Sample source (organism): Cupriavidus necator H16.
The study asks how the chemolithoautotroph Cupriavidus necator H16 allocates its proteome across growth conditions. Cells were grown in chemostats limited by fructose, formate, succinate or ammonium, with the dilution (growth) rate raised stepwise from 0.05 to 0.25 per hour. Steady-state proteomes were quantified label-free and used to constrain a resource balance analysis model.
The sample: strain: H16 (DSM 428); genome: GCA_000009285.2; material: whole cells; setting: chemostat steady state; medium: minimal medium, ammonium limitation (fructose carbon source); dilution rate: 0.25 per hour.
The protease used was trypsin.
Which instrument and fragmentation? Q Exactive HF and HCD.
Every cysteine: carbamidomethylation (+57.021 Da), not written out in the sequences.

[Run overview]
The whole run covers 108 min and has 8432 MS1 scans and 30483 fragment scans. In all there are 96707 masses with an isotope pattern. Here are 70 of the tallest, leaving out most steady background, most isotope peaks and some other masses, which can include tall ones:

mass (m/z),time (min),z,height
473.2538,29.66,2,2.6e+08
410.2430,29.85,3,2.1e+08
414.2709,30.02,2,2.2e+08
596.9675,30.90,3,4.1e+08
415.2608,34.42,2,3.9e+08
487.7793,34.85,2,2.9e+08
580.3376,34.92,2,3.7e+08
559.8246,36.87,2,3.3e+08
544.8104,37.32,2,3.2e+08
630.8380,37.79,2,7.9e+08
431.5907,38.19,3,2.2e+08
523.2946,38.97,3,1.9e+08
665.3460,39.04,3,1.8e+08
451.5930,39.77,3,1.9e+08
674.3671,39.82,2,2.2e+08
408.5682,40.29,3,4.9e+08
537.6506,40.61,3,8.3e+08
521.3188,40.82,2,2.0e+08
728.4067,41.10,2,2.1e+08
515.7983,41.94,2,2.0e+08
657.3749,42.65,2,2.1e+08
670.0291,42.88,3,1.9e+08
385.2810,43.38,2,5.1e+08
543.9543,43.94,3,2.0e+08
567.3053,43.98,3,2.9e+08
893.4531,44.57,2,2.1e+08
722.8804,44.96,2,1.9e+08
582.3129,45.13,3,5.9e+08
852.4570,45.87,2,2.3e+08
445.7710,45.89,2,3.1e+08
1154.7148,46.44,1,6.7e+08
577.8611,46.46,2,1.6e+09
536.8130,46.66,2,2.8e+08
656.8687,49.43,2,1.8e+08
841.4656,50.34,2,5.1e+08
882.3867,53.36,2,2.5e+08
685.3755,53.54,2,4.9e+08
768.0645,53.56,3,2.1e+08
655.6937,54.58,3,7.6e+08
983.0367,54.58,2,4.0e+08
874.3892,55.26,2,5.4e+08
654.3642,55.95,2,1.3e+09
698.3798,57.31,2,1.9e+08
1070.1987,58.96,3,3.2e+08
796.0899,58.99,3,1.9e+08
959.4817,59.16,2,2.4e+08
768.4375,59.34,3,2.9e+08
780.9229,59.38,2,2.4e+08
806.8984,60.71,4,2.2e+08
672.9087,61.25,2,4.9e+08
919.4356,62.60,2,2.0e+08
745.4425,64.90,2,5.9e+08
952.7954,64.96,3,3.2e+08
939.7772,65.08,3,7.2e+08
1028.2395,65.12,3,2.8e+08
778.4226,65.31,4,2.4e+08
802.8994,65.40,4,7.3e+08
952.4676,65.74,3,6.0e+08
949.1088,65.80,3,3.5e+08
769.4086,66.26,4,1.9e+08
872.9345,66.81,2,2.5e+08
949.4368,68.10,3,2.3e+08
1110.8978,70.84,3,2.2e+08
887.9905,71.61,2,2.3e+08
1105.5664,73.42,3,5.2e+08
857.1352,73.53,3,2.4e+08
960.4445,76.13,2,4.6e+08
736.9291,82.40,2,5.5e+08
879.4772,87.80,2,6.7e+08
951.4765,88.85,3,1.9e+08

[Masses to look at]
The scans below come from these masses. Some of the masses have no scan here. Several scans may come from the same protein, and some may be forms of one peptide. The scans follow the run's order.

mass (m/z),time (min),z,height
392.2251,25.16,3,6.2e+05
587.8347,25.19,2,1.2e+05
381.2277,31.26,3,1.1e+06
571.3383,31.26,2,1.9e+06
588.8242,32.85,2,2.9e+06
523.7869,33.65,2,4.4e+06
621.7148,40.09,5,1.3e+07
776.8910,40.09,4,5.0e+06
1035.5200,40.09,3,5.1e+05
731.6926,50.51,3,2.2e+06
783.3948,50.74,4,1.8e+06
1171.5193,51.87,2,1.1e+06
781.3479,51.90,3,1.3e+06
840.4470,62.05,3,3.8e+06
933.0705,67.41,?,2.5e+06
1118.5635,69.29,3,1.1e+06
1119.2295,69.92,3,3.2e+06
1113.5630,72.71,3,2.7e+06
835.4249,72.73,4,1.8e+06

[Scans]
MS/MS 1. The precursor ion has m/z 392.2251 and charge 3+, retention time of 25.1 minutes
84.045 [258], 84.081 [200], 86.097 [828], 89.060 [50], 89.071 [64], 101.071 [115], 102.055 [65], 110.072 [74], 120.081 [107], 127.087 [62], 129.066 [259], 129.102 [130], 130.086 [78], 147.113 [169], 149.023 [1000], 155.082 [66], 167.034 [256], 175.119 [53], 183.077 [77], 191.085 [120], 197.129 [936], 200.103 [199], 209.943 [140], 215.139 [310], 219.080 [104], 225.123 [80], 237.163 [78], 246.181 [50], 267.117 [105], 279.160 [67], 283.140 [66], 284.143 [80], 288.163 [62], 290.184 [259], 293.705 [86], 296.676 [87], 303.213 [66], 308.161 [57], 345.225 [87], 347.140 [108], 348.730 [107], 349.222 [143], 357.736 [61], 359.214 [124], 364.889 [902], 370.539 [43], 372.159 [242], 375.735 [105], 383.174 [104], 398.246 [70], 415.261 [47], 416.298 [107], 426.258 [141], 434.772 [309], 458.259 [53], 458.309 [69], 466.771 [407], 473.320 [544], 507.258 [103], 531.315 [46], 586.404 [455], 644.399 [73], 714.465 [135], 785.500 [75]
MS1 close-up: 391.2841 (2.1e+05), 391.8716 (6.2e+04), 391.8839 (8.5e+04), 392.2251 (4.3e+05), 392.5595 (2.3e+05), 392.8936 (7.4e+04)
Likeliest peptide: EIM[Oxidation]AQLGIRK - 99%
Peak identities:
ion	m/z
imm. E-H2O	84.045
imm. K-NH3	84.081
imm. L/I	86.097
imm. Q	101.071
a1	102.055
y1-H2O	129.102
y1-NH3	130.086
y1	147.113
a2	215.139
b2-H2O	225.123
y4(2+)	237.163
y5(2+)	293.705
y2	303.213
int(M[Oxidation]AQ)	347.140
y6-NH3(2+)	349.222
y6(2+)	357.736
b3-H2O	372.159
y3	416.298
y8-CH4SO(2+)	434.772
y8-NH3(2+)	458.259
y8(2+)	466.771
y4	473.320
y5	586.404
y6	714.465
y7	785.500

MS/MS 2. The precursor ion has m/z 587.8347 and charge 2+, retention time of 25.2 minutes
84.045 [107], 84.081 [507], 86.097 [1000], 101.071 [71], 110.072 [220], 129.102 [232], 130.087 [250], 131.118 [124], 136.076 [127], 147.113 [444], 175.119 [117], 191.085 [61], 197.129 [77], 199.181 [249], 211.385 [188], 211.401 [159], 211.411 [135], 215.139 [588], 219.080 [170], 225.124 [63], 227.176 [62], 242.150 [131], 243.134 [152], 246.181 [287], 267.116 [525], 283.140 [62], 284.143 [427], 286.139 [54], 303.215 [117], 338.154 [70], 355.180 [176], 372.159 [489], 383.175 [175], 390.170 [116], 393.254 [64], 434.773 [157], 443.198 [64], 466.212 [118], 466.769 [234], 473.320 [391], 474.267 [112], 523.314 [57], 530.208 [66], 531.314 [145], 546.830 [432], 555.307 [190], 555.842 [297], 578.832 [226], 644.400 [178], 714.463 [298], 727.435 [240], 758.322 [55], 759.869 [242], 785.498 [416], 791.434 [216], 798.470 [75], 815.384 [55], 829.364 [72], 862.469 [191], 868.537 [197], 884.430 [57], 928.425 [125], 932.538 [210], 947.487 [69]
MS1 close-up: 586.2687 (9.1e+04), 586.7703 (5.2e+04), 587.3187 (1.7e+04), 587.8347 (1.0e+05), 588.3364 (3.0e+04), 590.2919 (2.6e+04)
Same neutral mass as scan 1, at another charge and at about the same time. Shared peaks include scan 1's y1, y2, y4, y6, y7 and y8(2+).
Likeliest peptide: EIM[Oxidation]AQLGIRK - 99%
Peak identities:
ion	m/z
imm. E-H2O	84.045
imm. K-NH3	84.081
imm. L/I	86.097
imm. Q	101.071
y1-H2O	129.102
y1-NH3	130.087
y1	147.113
a2	215.139
b2-H2O	225.124
b2	243.134
y2	303.215
b3-H2O	372.159
b3	390.170
y7(2+)	393.254
y8-CH4SO(2+)	434.773
b4-H2O	443.198
y8(2+)	466.769
y4	473.320
y9(2+)	523.314
precursor-H2O(2+)	578.832
y6	714.463
y7	785.498
y8-CH4SO	868.537
y8	932.538

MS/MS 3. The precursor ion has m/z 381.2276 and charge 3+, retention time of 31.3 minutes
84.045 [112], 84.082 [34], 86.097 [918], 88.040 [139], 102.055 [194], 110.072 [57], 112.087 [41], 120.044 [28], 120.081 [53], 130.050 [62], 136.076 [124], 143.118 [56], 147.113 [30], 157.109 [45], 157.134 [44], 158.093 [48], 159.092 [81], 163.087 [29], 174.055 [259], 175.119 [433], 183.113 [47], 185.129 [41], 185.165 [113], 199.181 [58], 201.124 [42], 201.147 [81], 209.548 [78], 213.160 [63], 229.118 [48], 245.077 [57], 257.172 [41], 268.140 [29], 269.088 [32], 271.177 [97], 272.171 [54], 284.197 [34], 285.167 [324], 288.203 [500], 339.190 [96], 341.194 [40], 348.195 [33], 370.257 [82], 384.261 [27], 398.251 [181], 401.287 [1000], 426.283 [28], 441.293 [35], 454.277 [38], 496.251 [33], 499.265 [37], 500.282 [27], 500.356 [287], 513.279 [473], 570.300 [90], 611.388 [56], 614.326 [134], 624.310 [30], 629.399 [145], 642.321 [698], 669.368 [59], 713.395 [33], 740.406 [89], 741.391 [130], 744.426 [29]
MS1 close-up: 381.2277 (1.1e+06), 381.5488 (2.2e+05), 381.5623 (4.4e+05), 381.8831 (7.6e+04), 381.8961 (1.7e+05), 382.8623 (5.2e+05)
Likeliest peptide: RQLDEVILR - 99%
Peak identities:
ion	m/z
imm. E-H2O	84.045
imm. L/I	86.097
imm. D	88.040
imm. E	102.055
imm. R-NH3	112.087
y1-H2O	157.109
y1-NH3	158.093
y1	175.119
int(VI-CO)	185.165
int(LD-CO)	201.124
y3(2+)	201.147
int(VI)	213.160
int(LD)	229.118
int(DE)	245.077
a2	257.172
b2-NH3	268.140
y2-NH3	271.177
b2	285.167
y2	288.203
a3	370.257
y3-NH3	384.261
b3	398.251
y3	401.287
b4-NH3	496.251
y4	500.356
b4	513.279
y5-H2O	611.388
a5	614.326
b5-H2O	624.310
y5	629.399
b5	642.321
a6	713.395
b6	741.391
y6	744.426

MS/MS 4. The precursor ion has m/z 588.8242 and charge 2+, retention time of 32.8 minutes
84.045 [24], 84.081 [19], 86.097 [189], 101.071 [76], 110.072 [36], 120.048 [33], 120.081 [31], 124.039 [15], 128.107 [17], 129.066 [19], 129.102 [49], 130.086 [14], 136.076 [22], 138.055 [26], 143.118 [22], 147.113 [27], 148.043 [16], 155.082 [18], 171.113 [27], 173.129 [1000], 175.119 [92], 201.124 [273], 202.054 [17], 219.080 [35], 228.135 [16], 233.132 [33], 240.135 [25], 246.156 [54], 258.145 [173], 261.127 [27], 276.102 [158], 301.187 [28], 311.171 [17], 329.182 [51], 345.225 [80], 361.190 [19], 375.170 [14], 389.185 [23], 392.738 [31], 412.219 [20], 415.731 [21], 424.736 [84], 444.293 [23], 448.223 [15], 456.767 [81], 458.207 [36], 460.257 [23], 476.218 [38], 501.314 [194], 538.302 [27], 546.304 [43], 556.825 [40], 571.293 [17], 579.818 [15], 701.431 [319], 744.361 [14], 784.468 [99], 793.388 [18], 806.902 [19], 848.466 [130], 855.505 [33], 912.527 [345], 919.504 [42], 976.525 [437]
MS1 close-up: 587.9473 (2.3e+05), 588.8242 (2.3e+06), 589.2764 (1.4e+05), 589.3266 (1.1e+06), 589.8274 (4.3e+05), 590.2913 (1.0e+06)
Likeliest peptide: TVGAM[Oxidation]LSGVVAR - 99%
Peak identities:
ion	m/z
imm. L/I	86.097
int(GA-CO)	101.071
int(GA)	129.066
int(VA-CO)	143.118
int(VA)	171.113
a2	173.129
y1	175.119
b2	201.124
int(AM[Oxidation])	219.080
int(VGA)	228.135
int(M[Oxidation]L-CO)	233.132
b3-H2O	240.135
y2	246.156
b3	258.145
int(M[Oxidation]L)	261.127
int(GAM[Oxidation])	276.102
a4	301.187
b4-H2O	311.171
b4	329.182
y3	345.225
int(VGAM[Oxidation])	375.170
int(GAM[Oxidation]L)	389.185
y8-CH4SO(2+)	392.738
b5-CH4SO	412.219
y8-H2O(2+)	415.731
y8(2+)	424.736
y4	444.293
a5	448.223
b5-H2O	458.207
y9(2+)	460.257
b5	476.218
y5	501.314
y11(2+)	538.302
precursor-CH4SO(2+)	556.825
b6-H2O	571.293
precursor-H2O(2+)	579.818
y7	701.431
y8-CH4SO	784.468
y8	848.466
y9-CH4SO	855.505
y10-CH4SO	912.527
y9	919.504
y10	976.525

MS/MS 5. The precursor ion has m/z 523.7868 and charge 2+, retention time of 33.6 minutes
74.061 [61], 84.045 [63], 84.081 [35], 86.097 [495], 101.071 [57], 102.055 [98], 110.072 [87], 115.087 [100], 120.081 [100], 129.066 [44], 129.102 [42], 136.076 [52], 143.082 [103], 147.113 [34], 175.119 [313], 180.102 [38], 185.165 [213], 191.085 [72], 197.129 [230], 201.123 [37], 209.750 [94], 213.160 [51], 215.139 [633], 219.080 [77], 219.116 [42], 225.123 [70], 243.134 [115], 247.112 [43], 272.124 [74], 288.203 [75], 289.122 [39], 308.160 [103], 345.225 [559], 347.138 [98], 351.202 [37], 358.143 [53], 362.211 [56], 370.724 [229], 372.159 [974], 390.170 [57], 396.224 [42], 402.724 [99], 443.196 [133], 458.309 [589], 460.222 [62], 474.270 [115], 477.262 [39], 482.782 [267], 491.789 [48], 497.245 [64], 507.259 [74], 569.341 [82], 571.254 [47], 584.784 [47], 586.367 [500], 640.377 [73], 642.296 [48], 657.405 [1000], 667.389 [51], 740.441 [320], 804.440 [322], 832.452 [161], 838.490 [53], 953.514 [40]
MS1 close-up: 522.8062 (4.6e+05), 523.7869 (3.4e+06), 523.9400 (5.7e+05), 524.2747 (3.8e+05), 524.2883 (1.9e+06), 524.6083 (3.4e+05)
Relative to scan 1, this peptide measures about 128.09 Da lighter. Moved by the same mass: scan 1's y2 to 175.119 (y1 here), y3 to 288.203 (y2 here), y4 to 345.225 (y3 here), y5 to 458.309 (y4 here), y6 to 586.367 (y5 here).
Likeliest peptide: EIM[Oxidation]AQLGIR - 99%
Peak identities:
ion	m/z
imm. E-H2O	84.045
imm. L/I	86.097
imm. Q	101.071
a1	102.055
y1	175.119
int(M[Oxidation]A-CO)	191.085
a2	215.139
int(M[Oxidation]A)	219.080
b2-H2O	225.123
b2	243.134
y2	288.203
y3	345.225
int(M[Oxidation]AQ)	347.138
y7-CH4SO(2+)	370.724
b3-H2O	372.159
b3	390.170
y7(2+)	402.724
b4-H2O	443.196
y4	458.309
int(IM[Oxidation]AQ)	460.222
precursor-CH4SO(2+)	491.789
y5-NH3	569.341
b5-H2O	571.254
y5	586.367
y6-NH3	640.377
y6	657.405
y7-CH4SO	740.441
y7	804.440

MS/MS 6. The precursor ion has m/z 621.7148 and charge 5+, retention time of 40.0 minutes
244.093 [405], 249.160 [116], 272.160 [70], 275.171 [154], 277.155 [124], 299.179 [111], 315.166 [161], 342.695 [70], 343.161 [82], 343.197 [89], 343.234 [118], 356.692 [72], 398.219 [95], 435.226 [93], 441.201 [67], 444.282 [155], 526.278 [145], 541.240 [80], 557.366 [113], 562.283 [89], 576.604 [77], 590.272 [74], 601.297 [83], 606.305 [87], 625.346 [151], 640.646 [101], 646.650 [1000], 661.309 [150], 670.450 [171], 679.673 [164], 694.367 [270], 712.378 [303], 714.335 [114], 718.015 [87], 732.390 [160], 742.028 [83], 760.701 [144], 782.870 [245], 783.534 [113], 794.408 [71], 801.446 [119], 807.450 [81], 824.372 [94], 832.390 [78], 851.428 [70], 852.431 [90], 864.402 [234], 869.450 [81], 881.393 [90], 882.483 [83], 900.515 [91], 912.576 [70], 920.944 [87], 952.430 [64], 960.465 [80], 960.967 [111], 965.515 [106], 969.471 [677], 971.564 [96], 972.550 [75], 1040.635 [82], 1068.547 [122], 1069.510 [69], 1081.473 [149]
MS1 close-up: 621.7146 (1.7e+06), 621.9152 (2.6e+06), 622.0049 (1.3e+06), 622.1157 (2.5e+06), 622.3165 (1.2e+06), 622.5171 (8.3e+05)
Likeliest peptide: IFHQVSLGADVPLYHTDVQDHGLSAEAGK - 99%
Peak identities:
ion	m/z
int(QD)	244.093
int(LY-CO)	249.160
int(LSA)	272.160
y3	275.171
int(LY)	277.155
int(QVS)	315.166
int(DVQ)	343.161
b6(2+)	356.692
b3	398.219
y9(2+)	435.226
b4	526.278
y6	562.283
y16(3+)	576.604
y12(2+)	606.305
b5	625.346
y18(3+)	646.650
y19(3+)	679.673
b6-H2O	694.367
b6	712.378
y14(2+)	714.335
y20(3+)	718.015
y8	732.390
y22(3+)	760.701
y15(2+)	782.870
b7-H2O	807.450
y9-H2O	851.428
y16(2+)	864.402
y9	869.450
b8	882.483
y17(2+)	920.944
y18-H2O(2+)	960.465
y18-H2O(2+)+i	960.967
y18(2+)	969.471
b10	1068.547

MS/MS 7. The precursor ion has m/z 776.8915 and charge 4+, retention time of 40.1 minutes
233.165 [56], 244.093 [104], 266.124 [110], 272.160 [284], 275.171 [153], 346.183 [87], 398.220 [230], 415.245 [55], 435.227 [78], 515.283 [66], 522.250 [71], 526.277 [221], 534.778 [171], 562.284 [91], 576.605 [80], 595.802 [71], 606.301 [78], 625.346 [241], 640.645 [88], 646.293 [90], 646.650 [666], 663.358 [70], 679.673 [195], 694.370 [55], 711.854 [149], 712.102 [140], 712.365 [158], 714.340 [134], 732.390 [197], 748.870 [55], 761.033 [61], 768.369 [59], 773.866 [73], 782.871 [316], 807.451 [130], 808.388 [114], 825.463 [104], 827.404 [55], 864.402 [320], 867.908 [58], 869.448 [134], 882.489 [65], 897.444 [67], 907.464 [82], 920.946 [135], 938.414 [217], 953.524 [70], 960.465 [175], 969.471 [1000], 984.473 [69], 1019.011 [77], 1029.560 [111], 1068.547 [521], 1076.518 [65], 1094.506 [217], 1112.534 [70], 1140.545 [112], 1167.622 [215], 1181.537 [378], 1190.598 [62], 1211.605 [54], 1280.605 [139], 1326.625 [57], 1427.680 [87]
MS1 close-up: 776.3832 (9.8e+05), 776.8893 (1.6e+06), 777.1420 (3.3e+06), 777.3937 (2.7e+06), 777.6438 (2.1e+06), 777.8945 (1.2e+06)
Same neutral mass as scan 6, in a different charge state and at about the same time. The peaks in common include that scan's y14(2+), y15(2+), y16(2+), y16(3+), y17(2+), y18(2+), y18(3+) and y19(3+).
Likeliest peptide: IFHQVSLGADVPLYHTDVQDHGLSAEAGK - 99%
Peak identities:
ion	m/z
a2	233.165
int(QD)	244.093
int(HQ)	266.124
y3	275.171
b3	398.220
y9(2+)	435.227
y15(3+)	522.250
b4	526.277
b10(2+)	534.778
y6	562.284
y16(3+)	576.605
y12(2+)	606.301
b5	625.346
y18(3+)	646.650
y19(3+)	679.673
b6-H2O	694.370
y27(4+)	711.854
y27(4+)+i	712.102
y14(2+)	714.340
y8	732.390
y15-H2O(2+)	773.866
y15(2+)	782.871
b7-H2O	807.451
b7	825.463
y24(3+)	827.404
y16(2+)	864.402
y9	869.448
b8	882.489
y17(2+)	920.946
b9	953.524
y18-H2O(2+)	960.465
y18(2+)	969.471
y10	984.473
y19(2+)	1019.011
b10	1068.547
y20(2+)	1076.518
y11	1112.534
y22(2+)	1140.545
b11	1167.622
y12	1211.605
y13	1326.625
y14	1427.680
Likely also present: TAVVSGVCDGFIGNR/2 at m/z 776.38, with b3 272.160, y3 346.183, b6 515.283, y6 663.358, y8 938.414, y10 1094.506, y11 1181.537, y12 1280.605

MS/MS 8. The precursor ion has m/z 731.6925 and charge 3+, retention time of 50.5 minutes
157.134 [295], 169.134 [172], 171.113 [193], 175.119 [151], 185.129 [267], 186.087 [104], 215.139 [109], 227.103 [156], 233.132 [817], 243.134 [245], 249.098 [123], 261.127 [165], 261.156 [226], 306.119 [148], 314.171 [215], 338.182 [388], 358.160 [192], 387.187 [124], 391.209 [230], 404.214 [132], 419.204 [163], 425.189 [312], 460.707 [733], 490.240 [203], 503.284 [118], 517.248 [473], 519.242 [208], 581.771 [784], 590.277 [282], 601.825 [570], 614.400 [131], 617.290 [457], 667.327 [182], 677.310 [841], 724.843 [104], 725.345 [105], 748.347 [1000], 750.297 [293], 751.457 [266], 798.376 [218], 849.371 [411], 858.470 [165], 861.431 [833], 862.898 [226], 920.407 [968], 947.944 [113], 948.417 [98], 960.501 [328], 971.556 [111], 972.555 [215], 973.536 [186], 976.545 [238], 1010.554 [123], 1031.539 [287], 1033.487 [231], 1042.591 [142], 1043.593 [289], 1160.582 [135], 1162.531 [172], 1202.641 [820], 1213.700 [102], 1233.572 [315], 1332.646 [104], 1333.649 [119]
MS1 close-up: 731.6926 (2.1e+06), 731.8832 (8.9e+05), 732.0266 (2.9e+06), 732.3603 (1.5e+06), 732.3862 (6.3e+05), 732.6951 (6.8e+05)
Likeliest peptide: RCNTSMVALEAVLASADQEK - 99%
Peak identities:
ion	m/z
int(AL-CO)	157.134
int(VA)	171.113
int(AL)	185.129
int(LE-CO)	215.139
int(LE)	243.134
int(ALE)	314.171
y3-NH3	387.187
y3	404.214
b7(2+)	425.189
b8(2+)	460.707
b9(2+)	517.248
y4	519.242
b10(2+)	581.771
y5	590.277
b11(2+)	617.290
y6	677.310
y7	748.347
b6	750.297
b7	849.371
y8	861.431
b8	920.407
y9	960.501
y10	1031.539
b9	1033.487
y11	1160.582
b10	1162.531
b11	1233.572
b12	1332.646
b12+i	1333.649

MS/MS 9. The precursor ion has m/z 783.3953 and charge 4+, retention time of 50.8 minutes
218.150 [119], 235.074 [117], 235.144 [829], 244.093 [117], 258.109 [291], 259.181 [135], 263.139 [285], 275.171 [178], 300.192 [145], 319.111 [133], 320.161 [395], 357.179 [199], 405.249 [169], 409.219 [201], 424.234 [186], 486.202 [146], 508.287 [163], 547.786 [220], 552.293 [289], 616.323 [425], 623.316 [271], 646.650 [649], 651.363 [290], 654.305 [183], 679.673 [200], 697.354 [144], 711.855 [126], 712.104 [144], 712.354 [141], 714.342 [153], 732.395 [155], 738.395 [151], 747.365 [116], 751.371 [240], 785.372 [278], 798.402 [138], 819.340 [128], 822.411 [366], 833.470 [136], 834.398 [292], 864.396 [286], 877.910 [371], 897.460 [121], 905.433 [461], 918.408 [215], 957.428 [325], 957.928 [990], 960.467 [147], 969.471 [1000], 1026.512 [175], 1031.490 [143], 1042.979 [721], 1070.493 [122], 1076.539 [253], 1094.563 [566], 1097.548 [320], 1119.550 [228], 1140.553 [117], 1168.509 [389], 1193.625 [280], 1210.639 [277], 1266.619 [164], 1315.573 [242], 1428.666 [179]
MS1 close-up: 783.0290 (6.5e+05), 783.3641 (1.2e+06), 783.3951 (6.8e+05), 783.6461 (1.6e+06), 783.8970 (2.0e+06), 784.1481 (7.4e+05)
Likeliest peptide: unidentified

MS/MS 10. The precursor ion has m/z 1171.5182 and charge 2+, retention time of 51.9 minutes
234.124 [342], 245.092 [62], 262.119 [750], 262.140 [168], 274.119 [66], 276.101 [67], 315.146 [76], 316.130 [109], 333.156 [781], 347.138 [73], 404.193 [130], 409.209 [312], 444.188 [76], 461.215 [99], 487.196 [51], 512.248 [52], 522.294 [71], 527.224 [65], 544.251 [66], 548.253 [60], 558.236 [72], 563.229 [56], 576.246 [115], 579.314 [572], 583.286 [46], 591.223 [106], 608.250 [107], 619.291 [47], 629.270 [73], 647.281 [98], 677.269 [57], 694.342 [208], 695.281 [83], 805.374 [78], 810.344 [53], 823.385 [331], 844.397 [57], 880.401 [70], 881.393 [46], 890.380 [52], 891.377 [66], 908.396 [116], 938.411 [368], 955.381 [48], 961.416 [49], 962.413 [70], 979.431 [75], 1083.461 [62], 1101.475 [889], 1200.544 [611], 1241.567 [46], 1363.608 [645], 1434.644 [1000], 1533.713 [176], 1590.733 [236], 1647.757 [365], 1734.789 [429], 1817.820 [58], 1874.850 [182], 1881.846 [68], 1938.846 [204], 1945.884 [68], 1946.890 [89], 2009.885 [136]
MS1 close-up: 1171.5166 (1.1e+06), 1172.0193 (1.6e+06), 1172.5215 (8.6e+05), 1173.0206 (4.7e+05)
Likeliest peptide: NFAAGM[Oxidation]SGGVAYVYDEDGLFDK - 99%
Peak identities:
ion	m/z
a2	234.124
b2-NH3	245.092
b2	262.119
y2	262.140
int(AGM[Oxidation])	276.101
b3-H2O	315.146
b3-NH3	316.130
b3	333.156
int(AAGM[Oxidation])	347.138
b4	404.193
y3	409.209
b5-NH3	444.188
b5	461.215
y4	522.294
b6-CH4SO	544.251
y5	579.314
b6-NH3	591.223
b6	608.250
b7-H2O	677.269
y6	694.342
b7	695.281
y7-H2O	805.374
y7	823.385
b10-CH4SO	844.397
a10	880.401
b10-H2O	890.380
b10	908.396
y8	938.411
b11-H2O	961.416
b11-NH3	962.413
b11	979.431
y9-H2O	1083.461
y9	1101.475
y10	1200.544
b13	1241.567
y11	1363.608
y12	1434.644
y13	1533.713
y14	1590.733
y15	1647.757
y16	1734.789
y17-CH4SO	1817.820
y18-CH4SO	1874.850
y18	1938.846
y19-CH4SO	1945.884
y19-CH4SO+i	1946.890
y19	2009.885

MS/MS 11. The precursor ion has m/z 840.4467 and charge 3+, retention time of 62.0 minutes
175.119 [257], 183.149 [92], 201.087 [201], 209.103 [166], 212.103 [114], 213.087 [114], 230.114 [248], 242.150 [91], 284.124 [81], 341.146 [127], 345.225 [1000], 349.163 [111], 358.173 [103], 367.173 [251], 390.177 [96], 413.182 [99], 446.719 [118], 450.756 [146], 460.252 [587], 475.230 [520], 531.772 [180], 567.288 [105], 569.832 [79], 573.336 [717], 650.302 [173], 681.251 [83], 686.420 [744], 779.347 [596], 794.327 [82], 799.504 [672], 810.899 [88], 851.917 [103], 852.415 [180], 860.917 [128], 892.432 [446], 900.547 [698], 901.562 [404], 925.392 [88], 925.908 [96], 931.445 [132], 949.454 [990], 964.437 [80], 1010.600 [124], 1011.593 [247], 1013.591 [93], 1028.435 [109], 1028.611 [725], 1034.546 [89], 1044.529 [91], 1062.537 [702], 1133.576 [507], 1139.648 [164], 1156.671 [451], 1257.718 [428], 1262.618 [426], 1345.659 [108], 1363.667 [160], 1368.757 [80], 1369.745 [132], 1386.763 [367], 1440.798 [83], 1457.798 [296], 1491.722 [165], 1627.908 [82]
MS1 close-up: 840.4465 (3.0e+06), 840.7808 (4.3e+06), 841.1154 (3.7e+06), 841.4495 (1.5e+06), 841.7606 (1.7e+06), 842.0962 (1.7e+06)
Likeliest peptide: HAGTPWELGLAETQQTLLLN[Deamidated]GLR - 99%
Peak identities:
ion	m/z
y1	175.119
int(AE)	201.087
b2	209.103
int(TQ-H2O)	212.103
int(TQ)	230.114
int(GLA)	242.150
y3	345.225
b4-H2O	349.163
int(TQQ)	358.173
b4	367.173
b7(2+)	390.177
int(PWE)	413.182
b8(2+)	446.719
y4	460.252
b9(2+)	475.230
b10(2+)	531.772
b11(2+)	567.288
y10-H2O(2+)	569.832
y5	573.336
b6	650.302
y6	686.420
b7	779.347
y7	799.504
b16-H2O(2+)	851.917
b16-H2O(2+)+i	852.415
b16(2+)	860.917
b8	892.432
y8	900.547
b9-H2O	931.445
b9	949.454
y9-H2O	1010.600
y9-NH3	1011.593
y9	1028.611
a10	1034.546
b10-H2O	1044.529
b10	1062.537
b11	1133.576
y10-NH3	1139.648
y10	1156.671
y11	1257.718
b12	1262.618
b13-H2O	1345.659
b13	1363.667
y12-H2O	1368.757
y12-NH3	1369.745
y12	1386.763
y13	1457.798
b14	1491.722
y15	1627.908

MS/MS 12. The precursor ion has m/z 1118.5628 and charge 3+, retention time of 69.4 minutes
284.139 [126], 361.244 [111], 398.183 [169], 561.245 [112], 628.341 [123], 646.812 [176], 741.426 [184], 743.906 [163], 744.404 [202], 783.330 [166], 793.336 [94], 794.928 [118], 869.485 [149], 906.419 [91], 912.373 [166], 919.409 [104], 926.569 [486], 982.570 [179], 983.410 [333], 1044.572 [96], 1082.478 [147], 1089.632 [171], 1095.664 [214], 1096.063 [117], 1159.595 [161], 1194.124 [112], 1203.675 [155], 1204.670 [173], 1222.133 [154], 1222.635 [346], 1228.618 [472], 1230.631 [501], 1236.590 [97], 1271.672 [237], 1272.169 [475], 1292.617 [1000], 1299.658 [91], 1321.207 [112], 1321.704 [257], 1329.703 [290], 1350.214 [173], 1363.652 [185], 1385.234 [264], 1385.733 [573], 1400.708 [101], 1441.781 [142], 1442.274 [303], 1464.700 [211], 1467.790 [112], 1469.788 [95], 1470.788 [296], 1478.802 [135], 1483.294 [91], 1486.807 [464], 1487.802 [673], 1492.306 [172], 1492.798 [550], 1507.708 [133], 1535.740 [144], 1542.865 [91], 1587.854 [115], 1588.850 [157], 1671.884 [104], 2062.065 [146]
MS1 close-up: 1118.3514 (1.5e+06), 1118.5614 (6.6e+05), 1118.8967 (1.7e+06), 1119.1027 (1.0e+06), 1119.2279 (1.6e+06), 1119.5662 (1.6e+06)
Likeliest peptide: TGRDVVIGALLGADEFGFATAPLVAEGCIM[Oxidation]MR - 50%; TGRDVVIGALLGADEFGFATAPLVAEGCIMM[Oxidation]R - 40%
Peak identities, taking the likeliest candidate:
ion	m/z
b6	628.341
y11(2+)	646.812
b7	741.426
y6	783.330
b9	869.485
y7	912.373
y8-CH4SO	919.409
b10	982.570
y8	983.410
y9	1082.478
y11-CH4SO	1228.618
y11	1292.617
y12-CH4SO	1299.658
b14-NH3	1321.704
y12	1363.652
y13-CH4SO	1400.708
y13	1464.700
b15	1467.790
y14	1535.740
b17	1671.884
b21	2062.065
Likely also present: LLDGFRFEEEVGNSLVVREPVGVVGAITPWNYPLNQITLK/4 at m/z 1118.10, with y3 361.244, y8 926.569, y9 1089.632, y10 1203.675, b10 1236.590, y12 1486.807, y13 1587.854

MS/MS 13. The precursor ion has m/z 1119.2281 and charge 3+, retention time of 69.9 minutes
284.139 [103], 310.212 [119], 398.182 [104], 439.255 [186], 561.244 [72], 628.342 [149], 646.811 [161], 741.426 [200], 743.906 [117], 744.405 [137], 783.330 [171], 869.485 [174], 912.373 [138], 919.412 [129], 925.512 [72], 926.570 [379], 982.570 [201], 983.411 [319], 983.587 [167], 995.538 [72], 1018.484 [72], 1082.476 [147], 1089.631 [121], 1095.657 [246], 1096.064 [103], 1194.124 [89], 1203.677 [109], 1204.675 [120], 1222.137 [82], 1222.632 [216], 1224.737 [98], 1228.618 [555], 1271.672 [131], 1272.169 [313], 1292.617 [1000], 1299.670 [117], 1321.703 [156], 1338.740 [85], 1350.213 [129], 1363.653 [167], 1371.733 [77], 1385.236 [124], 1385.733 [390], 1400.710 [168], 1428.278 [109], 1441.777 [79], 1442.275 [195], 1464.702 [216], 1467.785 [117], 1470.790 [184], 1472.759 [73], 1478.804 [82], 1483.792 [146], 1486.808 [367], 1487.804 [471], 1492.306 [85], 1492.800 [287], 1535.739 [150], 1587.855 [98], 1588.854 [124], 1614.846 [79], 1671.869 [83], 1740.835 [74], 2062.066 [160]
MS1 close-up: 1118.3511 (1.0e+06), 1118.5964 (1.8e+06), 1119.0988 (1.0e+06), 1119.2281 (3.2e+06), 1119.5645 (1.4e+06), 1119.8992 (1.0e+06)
Likeliest peptide: TGRDVVIGALLGADEFGFATAPLVAEGCIM[Oxidation]MR via the M+2 peak - 55%; TGRDVVIGALLGADEFGFATAPLVAEGCIMM[Oxidation]R via the M+2 peak - 45%
Peak identities, taking the likeliest candidate:
ion	m/z
int(PLV)	310.212
b6	628.342
y11(2+)	646.811
b7	741.426
y6	783.330
b9	869.485
y7	912.373
y8-CH4SO	919.412
b10	982.570
y8	983.411
y9-CH4SO	1018.484
y9	1082.476
b11	1095.657
y11-CH4SO	1228.618
y11	1292.617
b14-NH3	1321.703
b14	1338.740
y12	1363.653
y13-CH4SO	1400.710
y13	1464.702
b15	1467.785
y14	1535.739
b16	1614.846
b17	1671.869
b21	2062.066

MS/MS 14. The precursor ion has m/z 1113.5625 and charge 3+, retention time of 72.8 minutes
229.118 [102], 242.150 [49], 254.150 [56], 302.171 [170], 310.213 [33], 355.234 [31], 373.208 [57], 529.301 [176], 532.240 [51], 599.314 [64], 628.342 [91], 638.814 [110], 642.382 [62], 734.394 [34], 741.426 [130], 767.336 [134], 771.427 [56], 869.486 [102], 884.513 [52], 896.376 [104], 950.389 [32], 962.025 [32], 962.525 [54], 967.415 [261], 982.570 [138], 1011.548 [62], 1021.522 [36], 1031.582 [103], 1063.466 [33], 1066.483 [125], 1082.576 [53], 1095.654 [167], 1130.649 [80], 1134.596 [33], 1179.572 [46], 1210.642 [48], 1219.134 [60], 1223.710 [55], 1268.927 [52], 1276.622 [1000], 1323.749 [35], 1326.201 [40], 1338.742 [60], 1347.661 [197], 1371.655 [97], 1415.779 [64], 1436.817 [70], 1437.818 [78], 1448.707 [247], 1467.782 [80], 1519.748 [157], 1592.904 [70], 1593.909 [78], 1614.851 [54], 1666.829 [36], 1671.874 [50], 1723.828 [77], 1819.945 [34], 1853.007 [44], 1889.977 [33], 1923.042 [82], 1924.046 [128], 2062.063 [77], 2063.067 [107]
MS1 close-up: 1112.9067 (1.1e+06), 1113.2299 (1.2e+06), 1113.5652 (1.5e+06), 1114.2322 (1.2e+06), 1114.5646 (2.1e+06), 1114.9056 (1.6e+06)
Likeliest peptide: TGRDVVIGALLGADEFGFATAPLVAEGCIMMR via the M+1 peak - 99%
Peak identities:
ion	m/z
int(IGA)	242.150
int(PLV)	310.213
int(IGAL)	355.234
b6	628.342
y11(2+)	638.814
b15(2+)	734.394
b7	741.426
y6	767.336
b9	869.486
y7	896.376
y8-NH3	950.389
y8	967.415
b10	982.570
y9	1066.483
b11	1095.654
y10	1179.572
b13	1223.710
y11	1276.622
b14	1338.742
y12	1347.661
y13	1448.707
b15	1467.782
y14	1519.748
b16	1614.851
b17	1671.874
y16	1723.828
b19	1889.977
b21	2062.063
b21+i	2063.067

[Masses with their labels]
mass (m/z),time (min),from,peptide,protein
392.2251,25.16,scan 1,EIM[Oxidation]AQLGIRK,gltB1
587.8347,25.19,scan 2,EIM[Oxidation]AQLGIRK,gltB1
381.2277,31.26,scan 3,RQLDEVILR,gltB1
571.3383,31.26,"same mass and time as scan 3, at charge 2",RQLDEVILR,gltB1
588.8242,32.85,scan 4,TVGAM[Oxidation]LSGVVAR,gltB1
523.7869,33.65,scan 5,EIM[Oxidation]AQLGIR,gltB1
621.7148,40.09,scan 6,IFHQVSLGADVPLYHTDVQDHGLSAEAGK,gltB1
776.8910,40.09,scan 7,IFHQVSLGADVPLYHTDVQDHGLSAEAGK,gltB1
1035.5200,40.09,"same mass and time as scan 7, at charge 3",IFHQVSLGADVPLYHTDVQDHGLSAEAGK,gltB1
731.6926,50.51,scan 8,RCNTSMVALEAVLASADQEK,gltB1
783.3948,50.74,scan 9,unknown,-
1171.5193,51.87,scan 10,NFAAGM[Oxidation]SGGVAYVYDEDGLFDK,gltB1
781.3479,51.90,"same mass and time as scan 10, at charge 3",NFAAGM[Oxidation]SGGVAYVYDEDGLFDK,gltB1
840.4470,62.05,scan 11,HAGTPWELGLAETQQTLLLN[Deamidated]GLR,gltB1
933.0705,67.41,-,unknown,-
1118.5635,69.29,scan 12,TGRDVVIGALLGADEFGFATAPLVAEGCIM[Oxidation]MR (site uncertain),gltB1
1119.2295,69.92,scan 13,TGRDVVIGALLGADEFGFATAPLVAEGCIM[Oxidation]MR via the M+2 peak (site uncertain),gltB1
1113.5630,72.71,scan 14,TGRDVVIGALLGADEFGFATAPLVAEGCIMMR via the M+1 peak,gltB1
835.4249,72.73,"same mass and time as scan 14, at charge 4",TGRDVVIGALLGADEFGFATAPLVAEGCIMMR via the M+1 peak,gltB1

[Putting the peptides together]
- Scans 1, 2, 3, 4, 5, 6, 7, 8, 10, 11, 12, 13 and 14: 9 peptides of Glutamate synthase [NADPH] large chain (gltB1, Q0K672). These scans cover residues 1129-1151, 1164-1195, 1237-1246, 1276-1304, 1336-1347, 1477-1518 and 1532-1540 of its 1601 residues.